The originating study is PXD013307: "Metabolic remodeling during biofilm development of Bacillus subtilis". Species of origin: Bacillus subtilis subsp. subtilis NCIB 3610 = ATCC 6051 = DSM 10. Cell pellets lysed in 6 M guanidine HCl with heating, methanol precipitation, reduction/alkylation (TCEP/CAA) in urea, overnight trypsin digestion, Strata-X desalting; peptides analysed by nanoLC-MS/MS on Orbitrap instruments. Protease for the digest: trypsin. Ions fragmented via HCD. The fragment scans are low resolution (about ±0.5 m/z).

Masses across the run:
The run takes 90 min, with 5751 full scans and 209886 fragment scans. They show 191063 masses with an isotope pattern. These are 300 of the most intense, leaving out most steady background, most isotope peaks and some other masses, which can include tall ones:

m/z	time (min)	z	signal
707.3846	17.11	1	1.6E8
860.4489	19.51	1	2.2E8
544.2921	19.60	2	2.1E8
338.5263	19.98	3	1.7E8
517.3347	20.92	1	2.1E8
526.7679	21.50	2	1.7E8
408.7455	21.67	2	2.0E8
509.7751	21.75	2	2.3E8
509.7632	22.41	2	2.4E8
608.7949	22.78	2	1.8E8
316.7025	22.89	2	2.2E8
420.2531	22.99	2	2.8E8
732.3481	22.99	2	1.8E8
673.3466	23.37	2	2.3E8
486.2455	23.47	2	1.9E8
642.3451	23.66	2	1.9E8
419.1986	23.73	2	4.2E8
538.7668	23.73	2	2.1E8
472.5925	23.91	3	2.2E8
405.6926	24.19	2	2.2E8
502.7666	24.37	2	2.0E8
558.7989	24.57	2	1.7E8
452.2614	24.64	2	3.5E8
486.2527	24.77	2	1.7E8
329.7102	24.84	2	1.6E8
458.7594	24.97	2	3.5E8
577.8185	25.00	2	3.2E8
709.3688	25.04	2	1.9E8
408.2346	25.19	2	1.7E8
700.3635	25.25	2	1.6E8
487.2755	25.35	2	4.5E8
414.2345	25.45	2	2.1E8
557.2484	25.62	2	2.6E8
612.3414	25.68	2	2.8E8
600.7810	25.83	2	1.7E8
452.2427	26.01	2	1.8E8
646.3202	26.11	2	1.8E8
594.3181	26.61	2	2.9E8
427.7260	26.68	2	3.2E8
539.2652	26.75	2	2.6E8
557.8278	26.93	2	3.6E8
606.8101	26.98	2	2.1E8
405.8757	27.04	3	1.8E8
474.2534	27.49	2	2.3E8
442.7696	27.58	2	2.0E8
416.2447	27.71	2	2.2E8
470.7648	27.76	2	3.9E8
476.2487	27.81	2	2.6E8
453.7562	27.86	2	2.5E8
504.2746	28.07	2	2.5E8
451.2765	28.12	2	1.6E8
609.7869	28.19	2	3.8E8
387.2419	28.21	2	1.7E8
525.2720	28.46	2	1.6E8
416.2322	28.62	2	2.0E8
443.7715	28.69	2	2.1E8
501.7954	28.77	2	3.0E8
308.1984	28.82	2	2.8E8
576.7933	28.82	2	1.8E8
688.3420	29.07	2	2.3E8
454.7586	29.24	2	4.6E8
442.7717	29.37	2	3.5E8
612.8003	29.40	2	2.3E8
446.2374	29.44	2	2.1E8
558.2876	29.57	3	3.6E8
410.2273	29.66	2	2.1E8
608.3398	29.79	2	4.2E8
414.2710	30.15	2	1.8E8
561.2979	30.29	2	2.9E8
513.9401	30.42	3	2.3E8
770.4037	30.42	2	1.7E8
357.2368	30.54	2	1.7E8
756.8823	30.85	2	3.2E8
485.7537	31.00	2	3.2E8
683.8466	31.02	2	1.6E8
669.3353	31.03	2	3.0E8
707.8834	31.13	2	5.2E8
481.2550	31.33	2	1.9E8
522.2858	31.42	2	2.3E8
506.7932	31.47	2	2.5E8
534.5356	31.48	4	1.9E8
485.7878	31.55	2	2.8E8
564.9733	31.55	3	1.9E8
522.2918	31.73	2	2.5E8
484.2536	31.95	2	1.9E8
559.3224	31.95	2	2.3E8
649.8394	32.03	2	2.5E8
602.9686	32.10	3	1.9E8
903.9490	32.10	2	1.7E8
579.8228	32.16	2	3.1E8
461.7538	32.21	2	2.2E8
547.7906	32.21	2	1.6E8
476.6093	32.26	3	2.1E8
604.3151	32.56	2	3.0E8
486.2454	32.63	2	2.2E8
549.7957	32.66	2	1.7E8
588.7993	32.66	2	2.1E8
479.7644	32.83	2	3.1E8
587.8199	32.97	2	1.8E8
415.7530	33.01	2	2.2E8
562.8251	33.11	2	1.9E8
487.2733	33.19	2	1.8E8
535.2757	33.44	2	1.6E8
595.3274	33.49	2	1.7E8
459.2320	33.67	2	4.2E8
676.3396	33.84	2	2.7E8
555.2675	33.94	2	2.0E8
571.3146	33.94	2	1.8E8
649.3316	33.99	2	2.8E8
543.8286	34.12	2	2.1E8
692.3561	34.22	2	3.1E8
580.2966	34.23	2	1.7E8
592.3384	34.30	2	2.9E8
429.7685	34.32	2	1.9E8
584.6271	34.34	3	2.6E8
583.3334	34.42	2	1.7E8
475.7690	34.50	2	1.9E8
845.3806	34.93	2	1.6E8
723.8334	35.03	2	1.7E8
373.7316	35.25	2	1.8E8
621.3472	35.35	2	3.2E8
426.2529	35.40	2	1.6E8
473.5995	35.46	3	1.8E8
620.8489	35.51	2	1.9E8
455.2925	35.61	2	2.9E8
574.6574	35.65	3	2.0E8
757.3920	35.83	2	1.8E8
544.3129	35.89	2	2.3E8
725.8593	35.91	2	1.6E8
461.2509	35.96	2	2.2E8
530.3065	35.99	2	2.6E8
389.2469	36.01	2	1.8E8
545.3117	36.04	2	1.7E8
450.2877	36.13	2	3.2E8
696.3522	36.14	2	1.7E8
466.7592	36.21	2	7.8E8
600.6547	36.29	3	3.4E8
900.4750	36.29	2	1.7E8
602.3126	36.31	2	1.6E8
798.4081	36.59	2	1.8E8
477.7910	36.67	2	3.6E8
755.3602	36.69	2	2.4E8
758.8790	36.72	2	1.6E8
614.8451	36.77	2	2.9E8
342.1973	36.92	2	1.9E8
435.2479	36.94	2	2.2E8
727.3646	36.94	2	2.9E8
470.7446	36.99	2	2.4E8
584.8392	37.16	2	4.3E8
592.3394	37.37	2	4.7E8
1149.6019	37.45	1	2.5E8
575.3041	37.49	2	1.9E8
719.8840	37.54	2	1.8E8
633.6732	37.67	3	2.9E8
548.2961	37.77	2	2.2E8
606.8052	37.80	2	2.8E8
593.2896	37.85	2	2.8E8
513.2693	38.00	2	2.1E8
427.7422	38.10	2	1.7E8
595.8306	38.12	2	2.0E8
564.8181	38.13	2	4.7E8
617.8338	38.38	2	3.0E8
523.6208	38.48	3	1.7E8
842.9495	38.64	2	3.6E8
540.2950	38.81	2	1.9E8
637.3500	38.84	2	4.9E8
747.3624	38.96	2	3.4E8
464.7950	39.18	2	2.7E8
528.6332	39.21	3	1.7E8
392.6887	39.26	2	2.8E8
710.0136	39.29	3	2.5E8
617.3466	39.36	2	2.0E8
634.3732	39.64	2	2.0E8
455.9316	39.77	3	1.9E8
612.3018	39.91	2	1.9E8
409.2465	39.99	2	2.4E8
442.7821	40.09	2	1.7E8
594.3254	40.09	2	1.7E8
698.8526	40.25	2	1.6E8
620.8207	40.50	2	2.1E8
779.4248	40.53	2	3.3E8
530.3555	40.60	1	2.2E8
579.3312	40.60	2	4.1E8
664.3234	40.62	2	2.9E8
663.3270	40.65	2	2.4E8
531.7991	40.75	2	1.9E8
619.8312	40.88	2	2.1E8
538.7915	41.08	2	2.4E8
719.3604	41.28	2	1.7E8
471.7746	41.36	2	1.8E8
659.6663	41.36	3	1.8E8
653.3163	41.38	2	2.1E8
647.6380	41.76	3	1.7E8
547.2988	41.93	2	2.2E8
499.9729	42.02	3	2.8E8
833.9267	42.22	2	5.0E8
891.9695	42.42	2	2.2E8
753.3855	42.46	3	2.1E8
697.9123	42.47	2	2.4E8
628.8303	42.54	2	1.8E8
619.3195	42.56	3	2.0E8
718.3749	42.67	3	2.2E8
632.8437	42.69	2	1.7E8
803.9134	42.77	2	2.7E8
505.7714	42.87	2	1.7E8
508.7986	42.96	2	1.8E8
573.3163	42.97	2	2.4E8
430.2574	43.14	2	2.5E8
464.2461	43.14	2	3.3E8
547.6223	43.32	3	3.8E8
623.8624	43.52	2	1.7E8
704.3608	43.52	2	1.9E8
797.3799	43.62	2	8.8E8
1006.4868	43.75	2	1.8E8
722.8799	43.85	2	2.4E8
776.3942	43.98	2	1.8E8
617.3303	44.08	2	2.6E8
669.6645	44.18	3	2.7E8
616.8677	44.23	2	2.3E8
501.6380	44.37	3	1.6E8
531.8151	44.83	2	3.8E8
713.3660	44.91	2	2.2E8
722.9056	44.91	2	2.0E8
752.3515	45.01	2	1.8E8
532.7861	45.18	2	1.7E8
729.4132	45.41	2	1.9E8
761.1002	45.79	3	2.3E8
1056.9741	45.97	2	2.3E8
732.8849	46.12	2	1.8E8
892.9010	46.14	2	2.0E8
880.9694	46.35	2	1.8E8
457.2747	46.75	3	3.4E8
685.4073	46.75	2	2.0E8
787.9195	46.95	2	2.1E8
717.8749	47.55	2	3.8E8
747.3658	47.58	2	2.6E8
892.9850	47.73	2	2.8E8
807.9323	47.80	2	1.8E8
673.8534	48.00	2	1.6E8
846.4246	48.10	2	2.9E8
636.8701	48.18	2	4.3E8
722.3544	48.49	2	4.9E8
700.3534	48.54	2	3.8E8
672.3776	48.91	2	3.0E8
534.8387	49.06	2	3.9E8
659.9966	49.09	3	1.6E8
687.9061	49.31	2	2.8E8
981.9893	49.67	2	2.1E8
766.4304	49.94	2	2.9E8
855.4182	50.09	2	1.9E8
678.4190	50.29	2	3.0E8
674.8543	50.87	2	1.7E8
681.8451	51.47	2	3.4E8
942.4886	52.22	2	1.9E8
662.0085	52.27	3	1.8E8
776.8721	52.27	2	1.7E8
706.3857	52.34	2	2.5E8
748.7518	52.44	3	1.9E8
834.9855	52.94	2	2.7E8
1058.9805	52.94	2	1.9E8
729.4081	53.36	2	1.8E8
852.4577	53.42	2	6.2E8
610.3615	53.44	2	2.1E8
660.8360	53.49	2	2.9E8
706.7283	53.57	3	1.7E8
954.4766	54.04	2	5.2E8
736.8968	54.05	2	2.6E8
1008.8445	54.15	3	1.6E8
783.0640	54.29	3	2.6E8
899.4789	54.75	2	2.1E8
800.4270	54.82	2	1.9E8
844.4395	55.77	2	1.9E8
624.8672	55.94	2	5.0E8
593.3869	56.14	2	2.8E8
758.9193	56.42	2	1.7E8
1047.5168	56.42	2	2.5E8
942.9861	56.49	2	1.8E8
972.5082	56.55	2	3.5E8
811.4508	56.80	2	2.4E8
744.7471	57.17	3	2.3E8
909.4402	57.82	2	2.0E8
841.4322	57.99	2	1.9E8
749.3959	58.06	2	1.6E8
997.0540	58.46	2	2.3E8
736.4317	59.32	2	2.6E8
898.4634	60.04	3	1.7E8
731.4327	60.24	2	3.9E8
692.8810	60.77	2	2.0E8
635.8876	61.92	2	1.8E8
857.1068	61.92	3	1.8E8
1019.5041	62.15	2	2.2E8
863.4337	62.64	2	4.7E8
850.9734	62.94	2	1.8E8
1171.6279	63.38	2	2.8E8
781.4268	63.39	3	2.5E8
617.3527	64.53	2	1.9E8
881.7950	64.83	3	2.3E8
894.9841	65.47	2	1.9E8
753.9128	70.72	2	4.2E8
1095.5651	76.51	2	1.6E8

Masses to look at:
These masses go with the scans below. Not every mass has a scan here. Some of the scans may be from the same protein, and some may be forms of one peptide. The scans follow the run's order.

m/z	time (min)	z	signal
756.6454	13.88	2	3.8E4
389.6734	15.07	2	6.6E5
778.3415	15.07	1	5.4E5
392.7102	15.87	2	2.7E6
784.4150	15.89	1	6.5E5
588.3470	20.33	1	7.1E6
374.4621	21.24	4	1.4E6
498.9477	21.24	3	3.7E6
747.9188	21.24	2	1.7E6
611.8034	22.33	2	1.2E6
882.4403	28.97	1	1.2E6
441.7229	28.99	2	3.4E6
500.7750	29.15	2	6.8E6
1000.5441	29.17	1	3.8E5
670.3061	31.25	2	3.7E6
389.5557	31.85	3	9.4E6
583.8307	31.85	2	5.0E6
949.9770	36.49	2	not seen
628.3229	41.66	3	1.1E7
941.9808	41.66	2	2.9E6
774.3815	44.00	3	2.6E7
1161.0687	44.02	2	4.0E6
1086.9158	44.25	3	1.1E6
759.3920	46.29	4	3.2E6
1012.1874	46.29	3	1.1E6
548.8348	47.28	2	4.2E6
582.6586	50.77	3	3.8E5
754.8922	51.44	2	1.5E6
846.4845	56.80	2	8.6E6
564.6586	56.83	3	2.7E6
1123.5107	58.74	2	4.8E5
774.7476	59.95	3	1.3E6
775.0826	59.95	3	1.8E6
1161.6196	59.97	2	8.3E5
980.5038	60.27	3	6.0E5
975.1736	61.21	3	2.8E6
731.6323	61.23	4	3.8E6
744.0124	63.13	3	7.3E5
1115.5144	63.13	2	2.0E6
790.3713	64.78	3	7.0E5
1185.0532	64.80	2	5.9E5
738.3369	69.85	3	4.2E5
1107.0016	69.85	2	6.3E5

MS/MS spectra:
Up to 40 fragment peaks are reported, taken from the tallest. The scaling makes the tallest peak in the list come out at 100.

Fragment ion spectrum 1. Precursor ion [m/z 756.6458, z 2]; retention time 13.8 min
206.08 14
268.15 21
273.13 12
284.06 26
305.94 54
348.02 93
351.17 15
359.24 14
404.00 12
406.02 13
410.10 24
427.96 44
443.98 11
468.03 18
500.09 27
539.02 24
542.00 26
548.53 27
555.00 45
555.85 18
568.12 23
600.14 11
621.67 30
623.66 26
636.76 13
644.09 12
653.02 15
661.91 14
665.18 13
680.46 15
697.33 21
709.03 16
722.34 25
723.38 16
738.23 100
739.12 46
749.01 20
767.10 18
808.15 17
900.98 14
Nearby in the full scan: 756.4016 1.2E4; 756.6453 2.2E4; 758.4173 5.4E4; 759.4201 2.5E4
Candidate sequences: not identified

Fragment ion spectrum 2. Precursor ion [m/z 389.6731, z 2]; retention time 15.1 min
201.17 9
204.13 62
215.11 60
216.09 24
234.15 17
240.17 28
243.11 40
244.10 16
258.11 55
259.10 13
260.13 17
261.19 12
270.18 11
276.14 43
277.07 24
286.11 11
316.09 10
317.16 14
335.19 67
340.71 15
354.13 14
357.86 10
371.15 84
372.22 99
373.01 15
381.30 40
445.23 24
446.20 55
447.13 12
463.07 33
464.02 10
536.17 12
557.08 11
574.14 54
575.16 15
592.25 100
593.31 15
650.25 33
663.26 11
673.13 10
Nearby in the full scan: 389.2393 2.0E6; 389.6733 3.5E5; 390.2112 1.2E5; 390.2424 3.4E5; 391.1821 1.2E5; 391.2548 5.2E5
Candidate sequences:
#1 DAEQMGK	0.99
Source protein: Protein translocase subunit SecA (secA, P28366)
What each peak is:
204.13: y2
316.09: b3
317.16: y3-H2O
335.19: y3
463.07: y4
464.02: y4 iso1
592.25: y5
593.31: y5 iso1
663.26: y6

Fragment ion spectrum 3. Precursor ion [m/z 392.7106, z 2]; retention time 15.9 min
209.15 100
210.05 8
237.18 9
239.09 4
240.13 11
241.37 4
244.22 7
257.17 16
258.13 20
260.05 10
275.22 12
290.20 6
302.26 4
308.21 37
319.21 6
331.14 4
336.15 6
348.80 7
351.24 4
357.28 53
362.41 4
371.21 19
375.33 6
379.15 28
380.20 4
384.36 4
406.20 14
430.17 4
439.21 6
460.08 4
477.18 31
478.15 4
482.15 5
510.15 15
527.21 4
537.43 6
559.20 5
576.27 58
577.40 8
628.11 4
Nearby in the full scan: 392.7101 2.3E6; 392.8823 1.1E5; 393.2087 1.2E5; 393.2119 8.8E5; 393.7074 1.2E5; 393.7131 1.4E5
Candidate sequences:
#1 AHVAMQK	0.99
Source protein: Protein translocase subunit SecA (secA, P28366)
What each peak is:
209.15: b2
257.17: y2-H2O
258.13: y2-NH3
275.22: y2
290.20: b3-H2O
308.21: b3
357.28: y6++
379.15: b4
380.20: b4 iso1
406.20: y3
477.18: y4
478.15: y4 iso1
510.15: b5
559.20: y5-NH3
576.27: y5
577.40: y5 iso1

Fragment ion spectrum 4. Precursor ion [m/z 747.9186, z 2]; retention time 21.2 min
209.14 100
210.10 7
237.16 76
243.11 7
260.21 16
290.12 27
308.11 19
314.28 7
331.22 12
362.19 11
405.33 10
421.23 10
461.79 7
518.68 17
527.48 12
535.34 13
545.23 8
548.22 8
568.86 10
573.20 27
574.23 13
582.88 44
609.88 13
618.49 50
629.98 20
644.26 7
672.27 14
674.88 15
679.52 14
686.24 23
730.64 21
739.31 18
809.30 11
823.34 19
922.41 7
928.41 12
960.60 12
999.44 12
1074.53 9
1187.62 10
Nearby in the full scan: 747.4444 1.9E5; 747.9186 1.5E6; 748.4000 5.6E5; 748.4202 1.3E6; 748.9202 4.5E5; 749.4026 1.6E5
Candidate sequences:
#1 HVALNHHINQALK	0.99
Source protein: Protein translocase subunit SecA (secA, P28366)
What each peak is:
209.14: a2
237.16: b2
243.11: y2-NH3
260.21: y2
290.12: b3-H2O
308.11: b3
314.28: y3-NH3
331.22: y3
405.33: b7++
421.23: b4
461.79: b8++
535.34: b5
573.20: y5
574.23: y5 iso1
582.88: b10++
618.49: b11++
629.98: y11++
644.26: a6
672.27: b6
674.88: b12++
679.52: y12++
686.24: y6
809.30: b7
823.34: y7
922.41: b8
960.60: y8
1074.53: y9
1187.62: y10

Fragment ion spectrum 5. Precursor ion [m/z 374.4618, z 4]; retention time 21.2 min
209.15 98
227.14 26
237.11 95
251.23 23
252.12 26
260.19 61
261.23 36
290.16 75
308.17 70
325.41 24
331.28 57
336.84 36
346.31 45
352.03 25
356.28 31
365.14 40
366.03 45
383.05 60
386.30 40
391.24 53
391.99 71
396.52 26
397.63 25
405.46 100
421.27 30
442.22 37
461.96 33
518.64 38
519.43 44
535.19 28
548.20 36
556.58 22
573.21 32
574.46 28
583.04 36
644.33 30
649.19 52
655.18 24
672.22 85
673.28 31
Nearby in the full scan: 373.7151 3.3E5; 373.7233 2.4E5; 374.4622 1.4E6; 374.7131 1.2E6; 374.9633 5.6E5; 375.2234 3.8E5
The same neutral mass as scan 4, in a different charge state and at about the same time. Shared peaks include that scan's b4, b5, b7++, b8++, b10++, y2, y3 and y5.
Candidate sequences:
#1 HVALNHHINQALK	0.99
Source protein: Protein translocase subunit SecA (secA, P28366)
What each peak is:
209.15: a2
237.11: b2
260.19: y2
308.17: b3
331.28: y3
336.84: b6++
405.46: b7++
421.27: b4
461.96: b8++
535.19: b5
573.21: y5
583.04: b10++

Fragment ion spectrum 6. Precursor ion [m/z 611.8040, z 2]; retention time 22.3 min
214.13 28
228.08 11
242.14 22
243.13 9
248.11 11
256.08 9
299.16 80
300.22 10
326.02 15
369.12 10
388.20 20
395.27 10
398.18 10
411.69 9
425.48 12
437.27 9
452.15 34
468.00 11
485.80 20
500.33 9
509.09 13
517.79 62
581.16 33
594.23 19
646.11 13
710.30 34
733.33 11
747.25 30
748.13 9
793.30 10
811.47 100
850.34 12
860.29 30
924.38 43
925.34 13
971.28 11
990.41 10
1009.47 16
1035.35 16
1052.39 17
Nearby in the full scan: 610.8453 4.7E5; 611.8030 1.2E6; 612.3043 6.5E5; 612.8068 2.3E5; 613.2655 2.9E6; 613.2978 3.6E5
Candidate sequences:
#1 AVQLTEEGM(+15.99)TK	0.99
Source protein: Protein translocase subunit SecA (secA, P28366)
What each peak is:
248.11: y2
299.16: b3
395.27: b4-NH3 or y3
452.15: y4
517.79: y9-H2O++
581.16: y5
710.30: y6
793.30: y7-H2O
811.47: y7
924.38: y8
925.34: y8 iso1
1052.39: y9

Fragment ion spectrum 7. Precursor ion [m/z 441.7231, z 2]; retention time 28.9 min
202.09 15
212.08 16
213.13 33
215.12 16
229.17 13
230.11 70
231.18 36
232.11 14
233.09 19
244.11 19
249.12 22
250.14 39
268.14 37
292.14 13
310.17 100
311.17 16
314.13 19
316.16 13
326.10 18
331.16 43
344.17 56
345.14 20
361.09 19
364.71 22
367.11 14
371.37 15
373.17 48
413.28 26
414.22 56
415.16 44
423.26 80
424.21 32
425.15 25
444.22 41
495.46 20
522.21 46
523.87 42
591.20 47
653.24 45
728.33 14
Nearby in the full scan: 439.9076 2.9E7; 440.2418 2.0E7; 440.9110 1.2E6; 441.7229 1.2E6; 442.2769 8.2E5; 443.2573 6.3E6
Candidate sequences:
#1 DNMVLYK	0.99
Source protein: Protein translocase subunit SecA (secA, P28366)
What each peak is:
202.09: a2
212.08: b2-H2O
230.11: b2
292.14: y2-H2O
310.17: y2
361.09: b3
423.26: y3
424.21: y3 iso1
522.21: y4
653.24: y5

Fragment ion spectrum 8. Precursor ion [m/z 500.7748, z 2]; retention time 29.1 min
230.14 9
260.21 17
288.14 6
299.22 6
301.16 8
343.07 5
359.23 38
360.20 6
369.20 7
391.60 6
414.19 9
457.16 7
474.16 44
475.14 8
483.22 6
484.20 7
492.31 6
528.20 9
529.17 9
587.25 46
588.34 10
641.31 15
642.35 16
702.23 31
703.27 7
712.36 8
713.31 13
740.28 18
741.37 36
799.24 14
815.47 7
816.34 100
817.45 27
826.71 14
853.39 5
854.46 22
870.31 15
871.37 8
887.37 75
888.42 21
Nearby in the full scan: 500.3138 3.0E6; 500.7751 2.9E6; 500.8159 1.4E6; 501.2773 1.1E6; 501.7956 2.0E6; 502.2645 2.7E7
Candidate sequences:
#1 IANDIDAIR	0.99
Source protein: Protein translocase subunit SecA (secA, P28366)
What each peak is:
288.14: y2
299.22: b3
359.23: y3
360.20: y3 iso1
414.19: b4
457.16: y4-NH3
474.16: y4
475.14: y4 iso1
587.25: y5
588.34: y5 iso1
642.35: b6
702.23: y6
703.27: y6 iso1
713.31: b7
816.34: y7
817.45: y7 iso1
870.31: y8-NH3
871.37: y8-NH3 iso1
887.37: y8
888.42: y8 iso1

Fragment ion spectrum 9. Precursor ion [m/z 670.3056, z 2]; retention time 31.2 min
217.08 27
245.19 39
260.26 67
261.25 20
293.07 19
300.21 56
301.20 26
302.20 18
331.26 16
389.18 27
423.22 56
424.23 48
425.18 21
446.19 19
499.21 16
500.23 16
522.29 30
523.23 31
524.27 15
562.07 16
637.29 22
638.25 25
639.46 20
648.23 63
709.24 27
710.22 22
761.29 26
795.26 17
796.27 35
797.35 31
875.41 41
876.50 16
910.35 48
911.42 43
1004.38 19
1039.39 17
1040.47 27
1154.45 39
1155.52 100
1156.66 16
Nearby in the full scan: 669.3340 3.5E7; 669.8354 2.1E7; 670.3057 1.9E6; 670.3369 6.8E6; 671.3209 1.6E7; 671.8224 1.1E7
Candidate sequences:
#1 GDYENLSDDALK	0.99
Source protein: Protein translocase subunit SecA (secA, P28366)
What each peak is:
260.26: y2
331.26: y3
446.19: y4
562.07: b5-NH3
648.23: y6
761.29: y7 or b7-H2O
875.41: y8
876.50: y8 iso1
1004.38: y9

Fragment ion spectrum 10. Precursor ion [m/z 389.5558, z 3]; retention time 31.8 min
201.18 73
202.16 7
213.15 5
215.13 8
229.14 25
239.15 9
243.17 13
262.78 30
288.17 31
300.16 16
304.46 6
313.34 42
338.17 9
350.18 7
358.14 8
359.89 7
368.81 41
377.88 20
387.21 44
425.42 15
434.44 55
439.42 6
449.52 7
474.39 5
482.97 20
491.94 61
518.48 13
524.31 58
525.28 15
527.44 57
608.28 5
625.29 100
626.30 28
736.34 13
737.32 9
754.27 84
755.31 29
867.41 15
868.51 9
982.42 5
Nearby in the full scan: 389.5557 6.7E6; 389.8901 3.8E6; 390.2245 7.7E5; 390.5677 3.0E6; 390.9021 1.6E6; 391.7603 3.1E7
Candidate sequences:
#1 LADLETHVLR	0.99
Source protein: Endonuclease V (nfi, P96724)
What each peak is:
262.78: b5-H2O++ or y4++
288.17: y2
300.16: b3
313.34: y5++
368.81: y6-H2O++
377.88: y6++
387.21: y3
425.42: y7-H2O++
434.44: y7++
491.94: y8++
524.31: y4
525.28: y4 iso1
527.44: y9++
608.28: y5-NH3
625.29: y5
626.30: y5 iso1
736.34: y6-H2O
754.27: y6
755.31: y6 iso1
867.41: y7
868.51: y7 iso1
982.42: y8

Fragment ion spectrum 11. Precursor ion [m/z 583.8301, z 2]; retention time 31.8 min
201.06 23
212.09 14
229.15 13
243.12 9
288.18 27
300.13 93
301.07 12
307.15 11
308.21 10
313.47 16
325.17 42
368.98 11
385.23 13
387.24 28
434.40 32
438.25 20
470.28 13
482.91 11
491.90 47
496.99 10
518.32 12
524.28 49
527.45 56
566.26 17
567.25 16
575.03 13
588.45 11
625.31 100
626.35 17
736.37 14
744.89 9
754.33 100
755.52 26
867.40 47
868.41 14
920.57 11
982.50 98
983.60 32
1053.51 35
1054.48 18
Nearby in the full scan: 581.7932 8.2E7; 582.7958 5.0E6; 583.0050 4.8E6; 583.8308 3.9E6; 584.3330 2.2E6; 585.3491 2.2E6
Same neutral mass as scan 10, in a different charge state and at about the same time. The peaks in common include scan 10's y4, y5, y6, y7, y7++, y8, y8++ and y9++.
Candidate sequences:
#1 LADLETHVLR	0.99
Source protein: Endonuclease V (nfi, P96724)
What each peak is:
288.18: y2
300.13: b3
385.23: a4
387.24: y3
434.40: y7++
482.91: y8-H2O++
491.90: y8++
524.28: y4
527.45: y9++
575.03: parent-H2O++
625.31: y5
626.35: y5 iso1
736.37: y6-H2O
754.33: y6
755.52: y6 iso1
867.40: y7
868.41: y7 iso1
982.50: y8
983.60: y8 iso1
1053.51: y9
1054.48: y9 iso1

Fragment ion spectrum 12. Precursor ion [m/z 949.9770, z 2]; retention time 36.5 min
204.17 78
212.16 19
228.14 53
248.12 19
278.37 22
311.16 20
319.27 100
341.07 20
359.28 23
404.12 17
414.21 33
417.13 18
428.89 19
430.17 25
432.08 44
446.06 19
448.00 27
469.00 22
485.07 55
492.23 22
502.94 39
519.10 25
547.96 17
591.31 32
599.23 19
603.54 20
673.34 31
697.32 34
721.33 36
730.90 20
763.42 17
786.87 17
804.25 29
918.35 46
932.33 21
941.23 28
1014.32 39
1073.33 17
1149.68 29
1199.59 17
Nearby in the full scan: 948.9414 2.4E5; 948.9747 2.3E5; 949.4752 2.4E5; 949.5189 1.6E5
Candidate sequences:
#1 VQLM(+15.99)GGVALHDGNIAEMK	0.90
Source protein: Protein translocase subunit SecA (secA, P28366)
What each peak is:
228.14: b2
278.37: y2
341.07: b3
591.31: y5
673.34: a7
941.23: parent-H2O++
1014.32: y9

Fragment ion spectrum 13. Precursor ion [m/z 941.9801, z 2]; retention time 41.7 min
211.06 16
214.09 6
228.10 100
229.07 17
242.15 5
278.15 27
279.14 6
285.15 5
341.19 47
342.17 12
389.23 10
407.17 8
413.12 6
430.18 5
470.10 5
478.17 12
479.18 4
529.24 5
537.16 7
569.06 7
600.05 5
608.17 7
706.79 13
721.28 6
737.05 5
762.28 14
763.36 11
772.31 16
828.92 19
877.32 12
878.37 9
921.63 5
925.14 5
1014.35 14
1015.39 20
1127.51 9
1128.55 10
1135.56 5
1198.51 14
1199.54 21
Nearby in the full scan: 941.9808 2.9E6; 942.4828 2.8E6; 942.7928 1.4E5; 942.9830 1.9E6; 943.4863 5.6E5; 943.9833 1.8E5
Relative to scan 12, this peptide measures about 15.99 Da lighter. Shared peaks include scan 12's b2, b3, y2 and y9.
Candidate sequences:
#1 VQLMGGVALHDGNIAEMK	0.99
Source protein: Protein translocase subunit SecA (secA, P28366)
What each peak is:
211.06: b2-NH3
228.10: b2
278.15: y2
341.19: b3
389.23: y3-H2O
407.17: y3
478.17: y4
479.18: y4 iso1
529.24: b5
600.05: y11++
706.79: y14++
762.28: y7
772.31: y15++
877.32: y8
1014.35: y9
1127.51: y10
1198.51: y11

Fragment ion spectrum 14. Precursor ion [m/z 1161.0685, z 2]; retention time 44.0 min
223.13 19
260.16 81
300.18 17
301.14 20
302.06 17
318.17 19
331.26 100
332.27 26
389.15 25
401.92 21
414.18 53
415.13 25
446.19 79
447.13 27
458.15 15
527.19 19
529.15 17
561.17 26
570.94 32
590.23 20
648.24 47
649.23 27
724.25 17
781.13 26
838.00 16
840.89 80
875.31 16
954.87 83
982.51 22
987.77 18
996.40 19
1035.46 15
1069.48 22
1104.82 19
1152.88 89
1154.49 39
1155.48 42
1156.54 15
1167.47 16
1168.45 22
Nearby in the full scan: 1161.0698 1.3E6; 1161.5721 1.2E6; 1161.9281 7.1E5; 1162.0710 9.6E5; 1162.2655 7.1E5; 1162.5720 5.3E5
Compared with scan 9, this peptide measures about 981.53 Da heavier. The peaks in common include that scan's y2, y3, y4, y6 and y8.
Candidate sequences:
#1 IANDIDAIRGDYENLSDDALK	0.99
Source protein: Protein translocase subunit SecA (secA, P28366)
What each peak is:
260.16: y2
331.26: y3
414.18: b4
446.19: y4
447.13: y4 iso1
527.19: b5
561.17: y5
648.24: y6
840.89: y15++
875.31: y8
954.87: y17++
982.51: b9
1069.48: y19++
1104.82: y20++
1152.88: parent-NH3++
1154.49: b11
1167.47: y10

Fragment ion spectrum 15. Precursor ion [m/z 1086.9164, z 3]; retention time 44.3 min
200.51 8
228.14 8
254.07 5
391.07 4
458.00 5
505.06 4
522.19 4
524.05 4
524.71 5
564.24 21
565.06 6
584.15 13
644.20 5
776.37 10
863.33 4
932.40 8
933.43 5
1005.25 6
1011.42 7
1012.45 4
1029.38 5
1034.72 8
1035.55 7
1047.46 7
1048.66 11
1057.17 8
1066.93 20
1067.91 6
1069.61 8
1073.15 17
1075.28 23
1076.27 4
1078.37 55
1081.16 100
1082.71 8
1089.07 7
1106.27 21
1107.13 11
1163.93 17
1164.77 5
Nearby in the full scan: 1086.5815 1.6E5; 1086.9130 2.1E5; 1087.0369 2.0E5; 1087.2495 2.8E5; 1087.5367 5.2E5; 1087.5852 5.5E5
Candidate sequences:
#1 NIYNMQVVTIPTNRPVVRDDRPDLIYR as its M+1 isotope	0.90
Source protein: Protein translocase subunit SecA (secA, P28366)
What each peak is:
228.14: b2
391.07: b3
505.06: b4
564.24: y4
565.06: y4 iso1
776.37: y6
863.33: b7
932.40: y7
1029.38: y8-H2O
1047.46: y8
1048.66: b18++
1089.07: y18-H2O++
1106.27: b19++
1163.93: b20++

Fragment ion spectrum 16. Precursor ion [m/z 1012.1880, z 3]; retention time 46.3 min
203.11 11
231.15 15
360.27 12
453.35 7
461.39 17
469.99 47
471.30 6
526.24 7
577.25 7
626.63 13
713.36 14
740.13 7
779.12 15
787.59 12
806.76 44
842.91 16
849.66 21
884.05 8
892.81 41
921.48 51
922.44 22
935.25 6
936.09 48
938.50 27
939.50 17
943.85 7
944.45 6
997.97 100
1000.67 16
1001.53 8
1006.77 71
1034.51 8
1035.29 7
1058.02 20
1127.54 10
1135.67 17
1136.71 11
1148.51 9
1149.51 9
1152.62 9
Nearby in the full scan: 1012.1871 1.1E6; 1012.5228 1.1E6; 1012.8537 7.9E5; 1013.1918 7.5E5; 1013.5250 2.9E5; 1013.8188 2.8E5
Candidate sequences:
#1 TEEEEFRNIYNMQVVTIPTNRPVVR	0.99
Source protein: Protein translocase subunit SecA (secA, P28366)
What each peak is:
203.11: a2
231.15: b2
360.27: b3
453.35: y4-NH3
469.99: y8++
471.30: b4-H2O
526.24: y9++
577.25: y10++
626.63: y5 or y11++
713.36: b11++
740.13: y13++
779.12: b12++
806.76: y20+++
842.91: b13++
849.66: y21+++
892.81: b14++ or y22+++
921.48: b7
922.44: b7 iso1
935.25: y16-H2O++
938.50: y8
939.50: y8 iso1
943.85: y16++
1000.67: y17++
1058.02: y18++
1135.67: y19++ or y10-NH3
1148.51: b9
1152.62: y10

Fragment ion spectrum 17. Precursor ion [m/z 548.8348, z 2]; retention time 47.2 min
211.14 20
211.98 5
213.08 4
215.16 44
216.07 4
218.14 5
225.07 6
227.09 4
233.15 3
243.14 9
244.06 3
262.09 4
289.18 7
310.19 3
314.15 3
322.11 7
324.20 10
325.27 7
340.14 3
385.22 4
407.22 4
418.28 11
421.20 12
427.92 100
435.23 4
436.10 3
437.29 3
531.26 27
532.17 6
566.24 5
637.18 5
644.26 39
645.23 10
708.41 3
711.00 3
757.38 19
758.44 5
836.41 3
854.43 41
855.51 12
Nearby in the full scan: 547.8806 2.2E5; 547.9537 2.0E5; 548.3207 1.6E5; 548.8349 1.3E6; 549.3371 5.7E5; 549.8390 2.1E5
Candidate sequences:
#1 ELPLIIEAAK	0.99
Source protein: Endonuclease V (nfi, P96724)
What each peak is:
215.16: a2
218.14: y2
225.07: b2-H2O
243.14: b2
289.18: y3
322.11: b3-H2O
340.14: b3
418.28: y4
427.92: y8++
435.23: b4-H2O
531.26: y5
532.17: y5 iso1
566.24: b5
644.26: y6
645.23: y6 iso1
757.38: y7
758.44: y7 iso1
836.41: y8-H2O
854.43: y8
855.51: y8 iso1

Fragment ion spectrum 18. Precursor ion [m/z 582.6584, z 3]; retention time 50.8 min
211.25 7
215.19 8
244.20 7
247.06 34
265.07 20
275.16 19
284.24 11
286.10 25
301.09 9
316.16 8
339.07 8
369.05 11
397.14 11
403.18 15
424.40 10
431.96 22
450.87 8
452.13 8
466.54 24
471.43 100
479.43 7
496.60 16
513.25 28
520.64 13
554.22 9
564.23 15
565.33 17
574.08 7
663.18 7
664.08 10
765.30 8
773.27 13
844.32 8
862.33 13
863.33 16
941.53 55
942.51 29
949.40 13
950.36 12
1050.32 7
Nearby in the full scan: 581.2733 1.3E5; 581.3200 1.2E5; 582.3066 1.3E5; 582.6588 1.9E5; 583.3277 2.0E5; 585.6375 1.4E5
Candidate sequences:
#1 EYQGDLVPAFLPLKR	0.90
Source protein: Uncharacterized lipoprotein YhcJ (yhcJ, P54594)
What each peak is:
211.25: b3++
265.07: a2
275.16: b2-H2O
286.10: y2-NH3
403.18: b7++ or b3-H2O
452.13: b8++
471.43: y8++
513.25: y4
520.64: y9++
663.18: y12++
773.27: y6
844.32: y7
941.53: y8
942.51: y8 iso1

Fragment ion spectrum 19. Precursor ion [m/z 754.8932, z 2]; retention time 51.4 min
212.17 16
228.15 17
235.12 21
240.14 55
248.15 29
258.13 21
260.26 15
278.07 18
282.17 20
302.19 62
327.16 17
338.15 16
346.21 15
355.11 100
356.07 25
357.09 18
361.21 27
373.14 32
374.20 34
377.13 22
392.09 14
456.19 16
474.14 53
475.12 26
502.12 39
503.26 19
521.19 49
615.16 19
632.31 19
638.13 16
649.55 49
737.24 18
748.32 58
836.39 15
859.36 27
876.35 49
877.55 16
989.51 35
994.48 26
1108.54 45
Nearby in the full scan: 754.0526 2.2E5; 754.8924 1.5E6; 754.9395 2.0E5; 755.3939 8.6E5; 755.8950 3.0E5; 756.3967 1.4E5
Candidate sequences:
#1 EQDFLQVQFNLK	0.99
Source protein: Endonuclease V (nfi, P96724)
What each peak is:
240.14: b2-H2O
258.13: b2
260.26: y2
355.11: b3-H2O
373.14: b3
374.20: y3
502.12: b4-H2O
521.19: y4
615.16: b5-H2O
632.31: y5-NH3
649.55: y5
748.32: y6
859.36: y7-NH3
876.35: y7
877.55: y7 iso1
989.51: y8

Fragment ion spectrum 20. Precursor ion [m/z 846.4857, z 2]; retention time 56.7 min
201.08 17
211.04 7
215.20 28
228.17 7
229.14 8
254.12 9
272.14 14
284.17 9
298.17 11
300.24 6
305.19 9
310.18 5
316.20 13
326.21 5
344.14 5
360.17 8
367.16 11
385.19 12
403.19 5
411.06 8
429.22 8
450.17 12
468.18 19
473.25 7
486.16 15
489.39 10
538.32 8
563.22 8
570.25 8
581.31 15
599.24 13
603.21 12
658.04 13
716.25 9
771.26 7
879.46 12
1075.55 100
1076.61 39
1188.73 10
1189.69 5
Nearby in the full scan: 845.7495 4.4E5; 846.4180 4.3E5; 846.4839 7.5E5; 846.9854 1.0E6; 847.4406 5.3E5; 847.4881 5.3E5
Candidate sequences:
#1 TLTSTLPVYLNALTGK	0.99
Source protein: Protein translocase subunit SecA (secA, P28366)
What each peak is:
215.20: b2
298.17: b3-H2O
305.19: y3
316.20: b3
385.19: b4-H2O
403.19: b4
486.16: b5-H2O
489.39: y5
538.32: y10++
599.24: b6-H2O
603.21: y6
716.25: y7
879.46: y8
1075.55: y10
1076.61: y10 iso1
1188.73: y11
1189.69: y11 iso1

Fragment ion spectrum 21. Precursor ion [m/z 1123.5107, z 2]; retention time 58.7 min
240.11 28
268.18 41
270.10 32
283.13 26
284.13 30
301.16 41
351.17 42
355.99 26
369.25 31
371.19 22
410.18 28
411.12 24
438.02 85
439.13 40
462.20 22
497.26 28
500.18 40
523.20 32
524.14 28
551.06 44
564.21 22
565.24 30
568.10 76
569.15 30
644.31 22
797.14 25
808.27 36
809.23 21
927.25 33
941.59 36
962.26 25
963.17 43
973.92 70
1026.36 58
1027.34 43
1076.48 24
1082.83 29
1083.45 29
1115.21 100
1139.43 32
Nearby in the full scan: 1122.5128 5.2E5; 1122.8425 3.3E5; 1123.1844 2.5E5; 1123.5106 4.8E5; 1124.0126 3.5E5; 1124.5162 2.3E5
Candidate sequences:
#1 QGDPGITQFYLSMEDELM(+15.99)R	0.85
Source protein: Protein translocase subunit SecA (secA, P28366)
What each peak is:
283.13: b3-H2O
301.16: b3
438.02: b5-NH3
564.21: y4
568.10: b6
569.15: b6 iso1
797.14: b8
808.27: y6
809.23: y6 iso1
973.92: y16++
1026.36: y8
1027.34: y8 iso1
1139.43: y9

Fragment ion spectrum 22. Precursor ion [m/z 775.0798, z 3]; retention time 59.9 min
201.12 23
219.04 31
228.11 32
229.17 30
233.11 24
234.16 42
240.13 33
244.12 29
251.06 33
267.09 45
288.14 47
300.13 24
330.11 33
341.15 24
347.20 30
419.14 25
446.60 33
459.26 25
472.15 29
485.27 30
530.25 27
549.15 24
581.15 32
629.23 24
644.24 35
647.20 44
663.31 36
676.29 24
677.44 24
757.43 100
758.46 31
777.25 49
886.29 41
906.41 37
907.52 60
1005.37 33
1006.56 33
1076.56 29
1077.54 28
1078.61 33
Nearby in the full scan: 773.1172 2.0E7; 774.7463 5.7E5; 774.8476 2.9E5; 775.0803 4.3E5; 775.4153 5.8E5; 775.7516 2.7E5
Candidate sequences:
#1 YMTGQPVLVGTVAVETSELISK as its M+1 isotope	0.85
Source protein: Protein translocase subunit SecA (secA, P28366)
What each peak is:
234.16: y2
267.09: a2
347.20: y3
581.15: b5
676.29: y6
777.25: y7 or b7
906.41: y8
1005.37: y9
1076.56: y10

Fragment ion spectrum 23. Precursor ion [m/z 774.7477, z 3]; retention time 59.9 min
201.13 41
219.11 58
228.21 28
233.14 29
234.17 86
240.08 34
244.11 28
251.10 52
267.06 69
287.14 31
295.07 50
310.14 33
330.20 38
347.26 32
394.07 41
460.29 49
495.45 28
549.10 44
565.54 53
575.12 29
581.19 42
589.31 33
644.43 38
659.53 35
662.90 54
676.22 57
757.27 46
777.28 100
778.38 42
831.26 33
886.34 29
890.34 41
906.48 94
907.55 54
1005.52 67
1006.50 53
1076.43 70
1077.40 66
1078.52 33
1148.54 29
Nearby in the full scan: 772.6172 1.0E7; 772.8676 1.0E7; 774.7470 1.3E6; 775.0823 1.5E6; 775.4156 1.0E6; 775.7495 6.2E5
Candidate sequences:
#1 YMTGQPVLVGTVAVETSELISK	0.99
Source protein: Protein translocase subunit SecA (secA, P28366)
What each peak is:
234.17: y2
267.06: a2
295.07: b2
347.26: y3
460.29: y4
495.45: b9++
581.19: b5
589.31: y5
659.53: b13++
676.22: y6
777.28: y7 or b7
890.34: b8
906.48: y8
907.55: y8 iso1
1005.52: y9
1006.50: y9 iso1
1076.43: y10

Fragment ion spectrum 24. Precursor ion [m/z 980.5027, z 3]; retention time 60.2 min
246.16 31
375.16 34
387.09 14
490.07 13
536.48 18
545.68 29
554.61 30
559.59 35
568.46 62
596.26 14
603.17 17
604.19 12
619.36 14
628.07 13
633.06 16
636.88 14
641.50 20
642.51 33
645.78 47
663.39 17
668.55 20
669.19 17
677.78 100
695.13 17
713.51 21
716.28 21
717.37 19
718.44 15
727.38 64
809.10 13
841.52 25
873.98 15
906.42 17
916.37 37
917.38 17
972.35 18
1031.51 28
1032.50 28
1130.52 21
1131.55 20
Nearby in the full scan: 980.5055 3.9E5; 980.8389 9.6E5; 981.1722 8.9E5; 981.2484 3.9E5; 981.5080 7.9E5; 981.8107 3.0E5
Candidate sequences:
#1 EQM(+15.99)VQRPLHFAVIDEVDSILIDEAR	0.90
Source protein: Protein translocase subunit SecA (secA, P28366)
What each peak is:
246.16: y2
375.16: y3
387.09: b3-H2O
490.07: y4
568.46: b9++
603.17: y5
677.78: b11++
716.28: y6
916.37: y8
917.38: y8 iso1
1031.51: y9
1130.52: y10

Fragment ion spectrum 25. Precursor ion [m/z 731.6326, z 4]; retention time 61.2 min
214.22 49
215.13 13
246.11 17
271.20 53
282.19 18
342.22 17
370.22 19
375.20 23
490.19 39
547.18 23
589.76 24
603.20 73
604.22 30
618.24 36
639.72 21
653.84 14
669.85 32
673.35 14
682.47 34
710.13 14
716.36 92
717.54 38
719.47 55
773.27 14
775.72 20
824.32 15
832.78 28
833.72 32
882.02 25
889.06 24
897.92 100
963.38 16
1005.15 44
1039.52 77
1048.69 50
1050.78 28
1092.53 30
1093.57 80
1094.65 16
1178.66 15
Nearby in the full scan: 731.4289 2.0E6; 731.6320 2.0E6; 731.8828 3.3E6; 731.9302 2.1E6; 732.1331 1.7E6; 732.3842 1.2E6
Against scan 24, this peptide measures about 15.98 Da lighter. Recurring here: scan 24's y2, y3, y4, y5 and y6.
Candidate sequences:
#1 EQMVQRPLHFAVIDEVDSILIDEAR	0.90
Source protein: Protein translocase subunit SecA (secA, P28366)
What each peak is:
246.11: y2
375.20: y3
490.19: y4
603.20: y5
604.22: y5 iso1
710.13: b12-H2O++
716.36: y6
717.54: y6 iso1
775.72: b13++
824.32: b14-H2O++ or b14-NH3++
832.78: b14++
897.92: b15++

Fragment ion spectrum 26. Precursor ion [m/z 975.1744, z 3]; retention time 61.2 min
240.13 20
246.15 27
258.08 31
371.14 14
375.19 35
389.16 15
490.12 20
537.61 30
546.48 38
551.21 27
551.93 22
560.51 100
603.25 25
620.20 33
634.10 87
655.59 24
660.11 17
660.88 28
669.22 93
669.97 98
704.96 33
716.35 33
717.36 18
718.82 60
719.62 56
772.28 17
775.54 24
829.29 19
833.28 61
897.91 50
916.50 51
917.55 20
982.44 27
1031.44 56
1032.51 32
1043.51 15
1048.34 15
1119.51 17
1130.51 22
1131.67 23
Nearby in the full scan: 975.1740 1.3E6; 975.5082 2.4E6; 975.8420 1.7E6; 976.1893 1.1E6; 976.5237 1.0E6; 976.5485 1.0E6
The same neutral mass as scan 25, at another charge and at about the same time. Recurring here: that scan's b13++, b14++, b15++, y2, y3, y4, y5 and y6.
Candidate sequences:
#1 EQMVQRPLHFAVIDEVDSILIDEAR	0.99
Source protein: Protein translocase subunit SecA (secA, P28366)
What each peak is:
240.13: b2-H2O
246.15: y2
258.08: b2
371.14: b3-H2O
375.19: y3
389.16: b3
490.12: y4
560.51: b9++
603.25: y5
634.10: b10++
669.22: b11++
716.35: y6
717.36: y6 iso1
718.82: b12++
772.28: b6
775.54: b13++
829.29: y15++ or y7
833.28: b14++
897.91: b15++
916.50: y8
917.55: y8 iso1
982.44: b8
1031.44: y9
1032.51: y9 iso1
1048.34: b18++
1119.51: b9
1130.51: y10

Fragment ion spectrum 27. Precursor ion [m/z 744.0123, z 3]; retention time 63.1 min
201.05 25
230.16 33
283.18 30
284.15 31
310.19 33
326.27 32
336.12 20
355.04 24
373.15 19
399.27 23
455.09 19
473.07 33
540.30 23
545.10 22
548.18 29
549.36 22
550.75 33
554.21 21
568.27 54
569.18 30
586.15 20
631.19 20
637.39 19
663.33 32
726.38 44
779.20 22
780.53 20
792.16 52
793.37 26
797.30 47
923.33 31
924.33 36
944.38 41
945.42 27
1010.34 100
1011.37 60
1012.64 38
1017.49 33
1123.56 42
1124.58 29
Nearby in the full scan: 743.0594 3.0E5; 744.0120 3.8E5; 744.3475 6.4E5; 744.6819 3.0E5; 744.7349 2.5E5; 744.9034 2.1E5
Compared with scan 21, the neutral mass is about 15.99 Da lighter. Recurring here: scan 21's b6 and b8. Moved by the same mass: that scan's y4 to 548.18, y6 to 792.16, y8 to 1010.34, y9 to 1123.56.
Candidate sequences:
#1 QGDPGITQFYLSMEDELMR	0.99
Source protein: Protein translocase subunit SecA (secA, P28366)
What each peak is:
399.27: b8++
455.09: b5
473.07: b9++
540.30: a6
545.10: b10-H2O++
548.18: y4
554.21: b10++
568.27: b6
663.33: y5
792.16: y6
797.30: b8
923.33: y7
944.38: b9
945.42: b9 iso1
1010.34: y8
1011.37: y8 iso1
1123.56: y9
1124.58: y9 iso1

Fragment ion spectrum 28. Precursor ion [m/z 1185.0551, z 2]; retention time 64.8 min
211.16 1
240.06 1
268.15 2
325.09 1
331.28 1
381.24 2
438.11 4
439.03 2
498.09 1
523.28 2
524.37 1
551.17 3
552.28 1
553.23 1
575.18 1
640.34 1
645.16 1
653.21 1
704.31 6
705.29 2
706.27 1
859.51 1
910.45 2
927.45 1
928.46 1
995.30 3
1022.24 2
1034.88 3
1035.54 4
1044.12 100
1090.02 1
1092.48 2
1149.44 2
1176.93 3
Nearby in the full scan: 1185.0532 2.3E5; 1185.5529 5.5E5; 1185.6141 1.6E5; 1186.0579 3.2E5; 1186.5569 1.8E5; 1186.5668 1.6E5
Candidate sequences:
#1 (-17.03)-QGDPGITQFYLSMEDELMRR	0.90
Source protein: Protein translocase subunit SecA (secA, P28366)
What each peak is:
381.24: b4
438.11: b5
439.03: b5 iso1
523.28: a6
551.17: b6
552.28: b6 iso1
704.31: y5
705.29: y5 iso1
910.45: b9-NH3
995.30: y16++

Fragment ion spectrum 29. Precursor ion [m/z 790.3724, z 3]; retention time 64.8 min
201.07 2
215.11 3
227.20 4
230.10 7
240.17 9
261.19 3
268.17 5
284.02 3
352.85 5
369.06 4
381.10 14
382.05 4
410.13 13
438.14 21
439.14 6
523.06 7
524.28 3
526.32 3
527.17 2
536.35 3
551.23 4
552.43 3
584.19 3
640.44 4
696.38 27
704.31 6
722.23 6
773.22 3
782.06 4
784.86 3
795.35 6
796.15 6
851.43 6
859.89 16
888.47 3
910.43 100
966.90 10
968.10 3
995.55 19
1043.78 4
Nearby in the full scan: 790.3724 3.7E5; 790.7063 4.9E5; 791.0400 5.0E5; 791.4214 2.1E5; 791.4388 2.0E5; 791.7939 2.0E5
Same neutral mass as scan 28, at another charge and at about the same time. The peaks in common include scan 28's b4, b5, b6 and y5.
Candidate sequences:
#1 (-17.03)-QGDPGITQFYLSMEDELMRR	0.99
Source protein: Protein translocase subunit SecA (secA, P28366)
What each peak is:
284.02: b3
352.85: y5++
381.10: b4
382.05: b4 iso1
410.13: a5 or y6++
438.14: b5
439.14: b5 iso1
551.23: b6
640.44: y10++
696.38: y17+++
704.31: y5
795.35: y12++
859.89: y13++
910.43: y14++
966.90: y15++
1043.78: y17++

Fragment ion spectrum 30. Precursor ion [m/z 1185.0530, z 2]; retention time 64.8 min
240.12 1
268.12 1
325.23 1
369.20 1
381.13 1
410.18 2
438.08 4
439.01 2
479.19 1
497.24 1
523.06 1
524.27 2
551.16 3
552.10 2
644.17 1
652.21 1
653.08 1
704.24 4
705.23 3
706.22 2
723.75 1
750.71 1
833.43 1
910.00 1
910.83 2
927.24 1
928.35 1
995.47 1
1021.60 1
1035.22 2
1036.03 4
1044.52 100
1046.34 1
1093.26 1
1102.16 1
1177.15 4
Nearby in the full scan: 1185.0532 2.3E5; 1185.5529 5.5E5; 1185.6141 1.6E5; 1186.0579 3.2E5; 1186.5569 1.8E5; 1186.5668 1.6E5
Same neutral mass as scan 29, in a different charge state and at about the same time. Shared peaks include that scan's b5, b6 and y5.
Candidate sequences:
#1 (-17.03)-QGDPGITQFYLSMEDELMRR	0.90
Source protein: Protein translocase subunit SecA (secA, P28366)
What each peak is:
438.08: b5
551.16: b6
704.24: y5

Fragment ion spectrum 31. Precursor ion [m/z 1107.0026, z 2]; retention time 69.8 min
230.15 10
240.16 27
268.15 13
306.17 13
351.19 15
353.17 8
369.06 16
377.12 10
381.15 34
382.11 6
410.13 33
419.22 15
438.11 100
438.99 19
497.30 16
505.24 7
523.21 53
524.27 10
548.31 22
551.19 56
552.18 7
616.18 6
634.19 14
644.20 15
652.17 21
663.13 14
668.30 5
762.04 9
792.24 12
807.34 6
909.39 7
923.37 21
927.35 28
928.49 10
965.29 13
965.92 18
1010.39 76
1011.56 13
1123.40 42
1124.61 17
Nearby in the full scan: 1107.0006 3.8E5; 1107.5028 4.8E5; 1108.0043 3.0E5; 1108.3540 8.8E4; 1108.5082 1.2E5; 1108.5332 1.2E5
Compared with scan 27, the neutral mass is about 17.02 Da lighter. Shared peaks include scan 27's y4, y5, y6, y7, y8 and y9. Shifted by that mass: that scan's b5 to 438.11, b6 to 551.19, b9 to 927.35.
Candidate sequences:
#1 (-17.03)-QGDPGITQFYLSMEDELMR	0.99
Source protein: Protein translocase subunit SecA (secA, P28366)
What each peak is:
306.17: y2
353.17: a4
381.15: b4
382.11: b4 iso1
410.13: a5
419.22: y3
438.11: b5
438.99: b5 iso1
523.21: a6
548.31: y4
551.19: b6
552.18: b6 iso1
634.19: b7-H2O
644.20: y10++
652.17: b7
663.13: y5
792.24: y6
909.39: b9-H2O
923.37: y7
927.35: b9
928.49: b9 iso1
965.92: y16++
1010.39: y8
1011.56: y8 iso1
1123.40: y9

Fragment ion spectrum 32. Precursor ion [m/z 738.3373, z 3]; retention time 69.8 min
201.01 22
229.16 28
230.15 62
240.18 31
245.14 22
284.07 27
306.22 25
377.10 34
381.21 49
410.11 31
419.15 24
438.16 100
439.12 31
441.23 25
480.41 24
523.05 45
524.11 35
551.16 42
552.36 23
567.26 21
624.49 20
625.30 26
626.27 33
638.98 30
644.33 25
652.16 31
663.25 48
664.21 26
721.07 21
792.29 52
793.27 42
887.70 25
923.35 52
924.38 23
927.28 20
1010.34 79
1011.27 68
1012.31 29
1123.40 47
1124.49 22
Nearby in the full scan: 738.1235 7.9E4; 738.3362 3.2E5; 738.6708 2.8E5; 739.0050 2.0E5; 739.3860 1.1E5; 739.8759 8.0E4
The same neutral mass as scan 31, in a different charge state and at about the same time. The peaks in common include scan 31's b9, y2, y3, y5, y6, y7, y8 and y9.
Candidate sequences:
#1 (-17.03)-QGDPGITQFYLSMEDELMR	0.99
Source protein: Protein translocase subunit SecA (secA, P28366)
What each peak is:
284.07: b3
306.22: y2
381.21: b4
419.15: y3
438.16: b5
439.12: b5 iso1
551.16: b6
652.16: b7
663.25: y5
664.21: y5 iso1
792.29: y6
923.35: y7
924.38: y7 iso1
927.28: b9
1010.34: y8
1123.40: y9
1124.49: y9 iso1

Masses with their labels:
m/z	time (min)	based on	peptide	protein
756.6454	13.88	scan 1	unknown	-
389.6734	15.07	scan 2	DAEQMGK	secA
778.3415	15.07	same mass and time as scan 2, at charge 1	DAEQMGK	secA
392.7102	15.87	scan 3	AHVAMQK	secA
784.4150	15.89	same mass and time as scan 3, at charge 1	AHVAMQK	secA
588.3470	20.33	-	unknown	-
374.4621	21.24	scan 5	HVALNHHINQALK	secA
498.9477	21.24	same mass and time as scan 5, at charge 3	HVALNHHINQALK	secA
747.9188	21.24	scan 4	HVALNHHINQALK	secA
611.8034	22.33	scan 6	AVQLTEEGM(+15.99)TK	secA
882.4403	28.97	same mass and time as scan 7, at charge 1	DNMVLYK	secA
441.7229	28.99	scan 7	DNMVLYK	secA
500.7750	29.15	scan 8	IANDIDAIR	secA
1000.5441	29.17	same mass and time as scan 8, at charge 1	IANDIDAIR	secA
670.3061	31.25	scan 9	GDYENLSDDALK	secA
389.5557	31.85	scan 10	LADLETHVLR	nfi
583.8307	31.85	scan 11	LADLETHVLR	nfi
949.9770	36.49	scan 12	VQLM(+15.99)GGVALHDGNIAEMK	secA
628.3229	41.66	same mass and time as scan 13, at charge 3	VQLMGGVALHDGNIAEMK	secA
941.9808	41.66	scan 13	VQLMGGVALHDGNIAEMK	secA
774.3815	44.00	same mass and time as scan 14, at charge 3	IANDIDAIRGDYENLSDDALK	secA
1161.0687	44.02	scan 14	IANDIDAIRGDYENLSDDALK	secA
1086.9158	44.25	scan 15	NIYNMQVVTIPTNRPVVRDDRPDLIYR as its M+1 isotope	secA
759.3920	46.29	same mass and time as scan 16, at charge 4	TEEEEFRNIYNMQVVTIPTNRPVVR	secA
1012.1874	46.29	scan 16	TEEEEFRNIYNMQVVTIPTNRPVVR	secA
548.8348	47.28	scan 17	ELPLIIEAAK	nfi
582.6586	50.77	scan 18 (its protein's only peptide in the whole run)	EYQGDLVPAFLPLKR	yhcJ (rests on one peptide)
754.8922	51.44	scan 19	EQDFLQVQFNLK	nfi
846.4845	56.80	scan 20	TLTSTLPVYLNALTGK	secA
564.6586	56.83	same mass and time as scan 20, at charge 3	TLTSTLPVYLNALTGK	secA
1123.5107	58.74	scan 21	QGDPGITQFYLSMEDELM(+15.99)R	secA
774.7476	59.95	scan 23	YMTGQPVLVGTVAVETSELISK	secA
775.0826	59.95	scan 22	YMTGQPVLVGTVAVETSELISK as its M+1 isotope	secA
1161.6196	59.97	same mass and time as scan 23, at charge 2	YMTGQPVLVGTVAVETSELISK	secA
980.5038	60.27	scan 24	EQM(+15.99)VQRPLHFAVIDEVDSILIDEAR	secA
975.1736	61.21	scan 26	EQMVQRPLHFAVIDEVDSILIDEAR	secA
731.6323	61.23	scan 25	EQMVQRPLHFAVIDEVDSILIDEAR	secA
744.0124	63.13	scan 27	QGDPGITQFYLSMEDELMR	secA
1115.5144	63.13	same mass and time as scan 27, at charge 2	QGDPGITQFYLSMEDELMR	secA
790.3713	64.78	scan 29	(-17.03)-QGDPGITQFYLSMEDELMRR	secA
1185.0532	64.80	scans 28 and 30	(-17.03)-QGDPGITQFYLSMEDELMRR	secA
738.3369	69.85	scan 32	(-17.03)-QGDPGITQFYLSMEDELMR	secA
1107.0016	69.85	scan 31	(-17.03)-QGDPGITQFYLSMEDELMR	secA

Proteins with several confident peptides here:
- Scans 2, 3, 4, 5, 6, 7, 8, 9, 12, 13, 14, 15, 16, 20, 21, 22, 23, 24, 25, 26, 27, 28, 29, 30, 31 and 32: 16 peptides of Protein translocase subunit SecA (secA, P28366). These scans cover residues 22-42, 84-101, 107-122, 137-143, 187-218, 258-268, 283-302, 376-409, 426-447 and 529-548 of its 841 residues.
- Scans 10, 11, 17 and 19: 3 peptides of Endonuclease V (nfi, P96724). These scans cover residues 14-25, 95-104 and 221-230 of its 238 residues.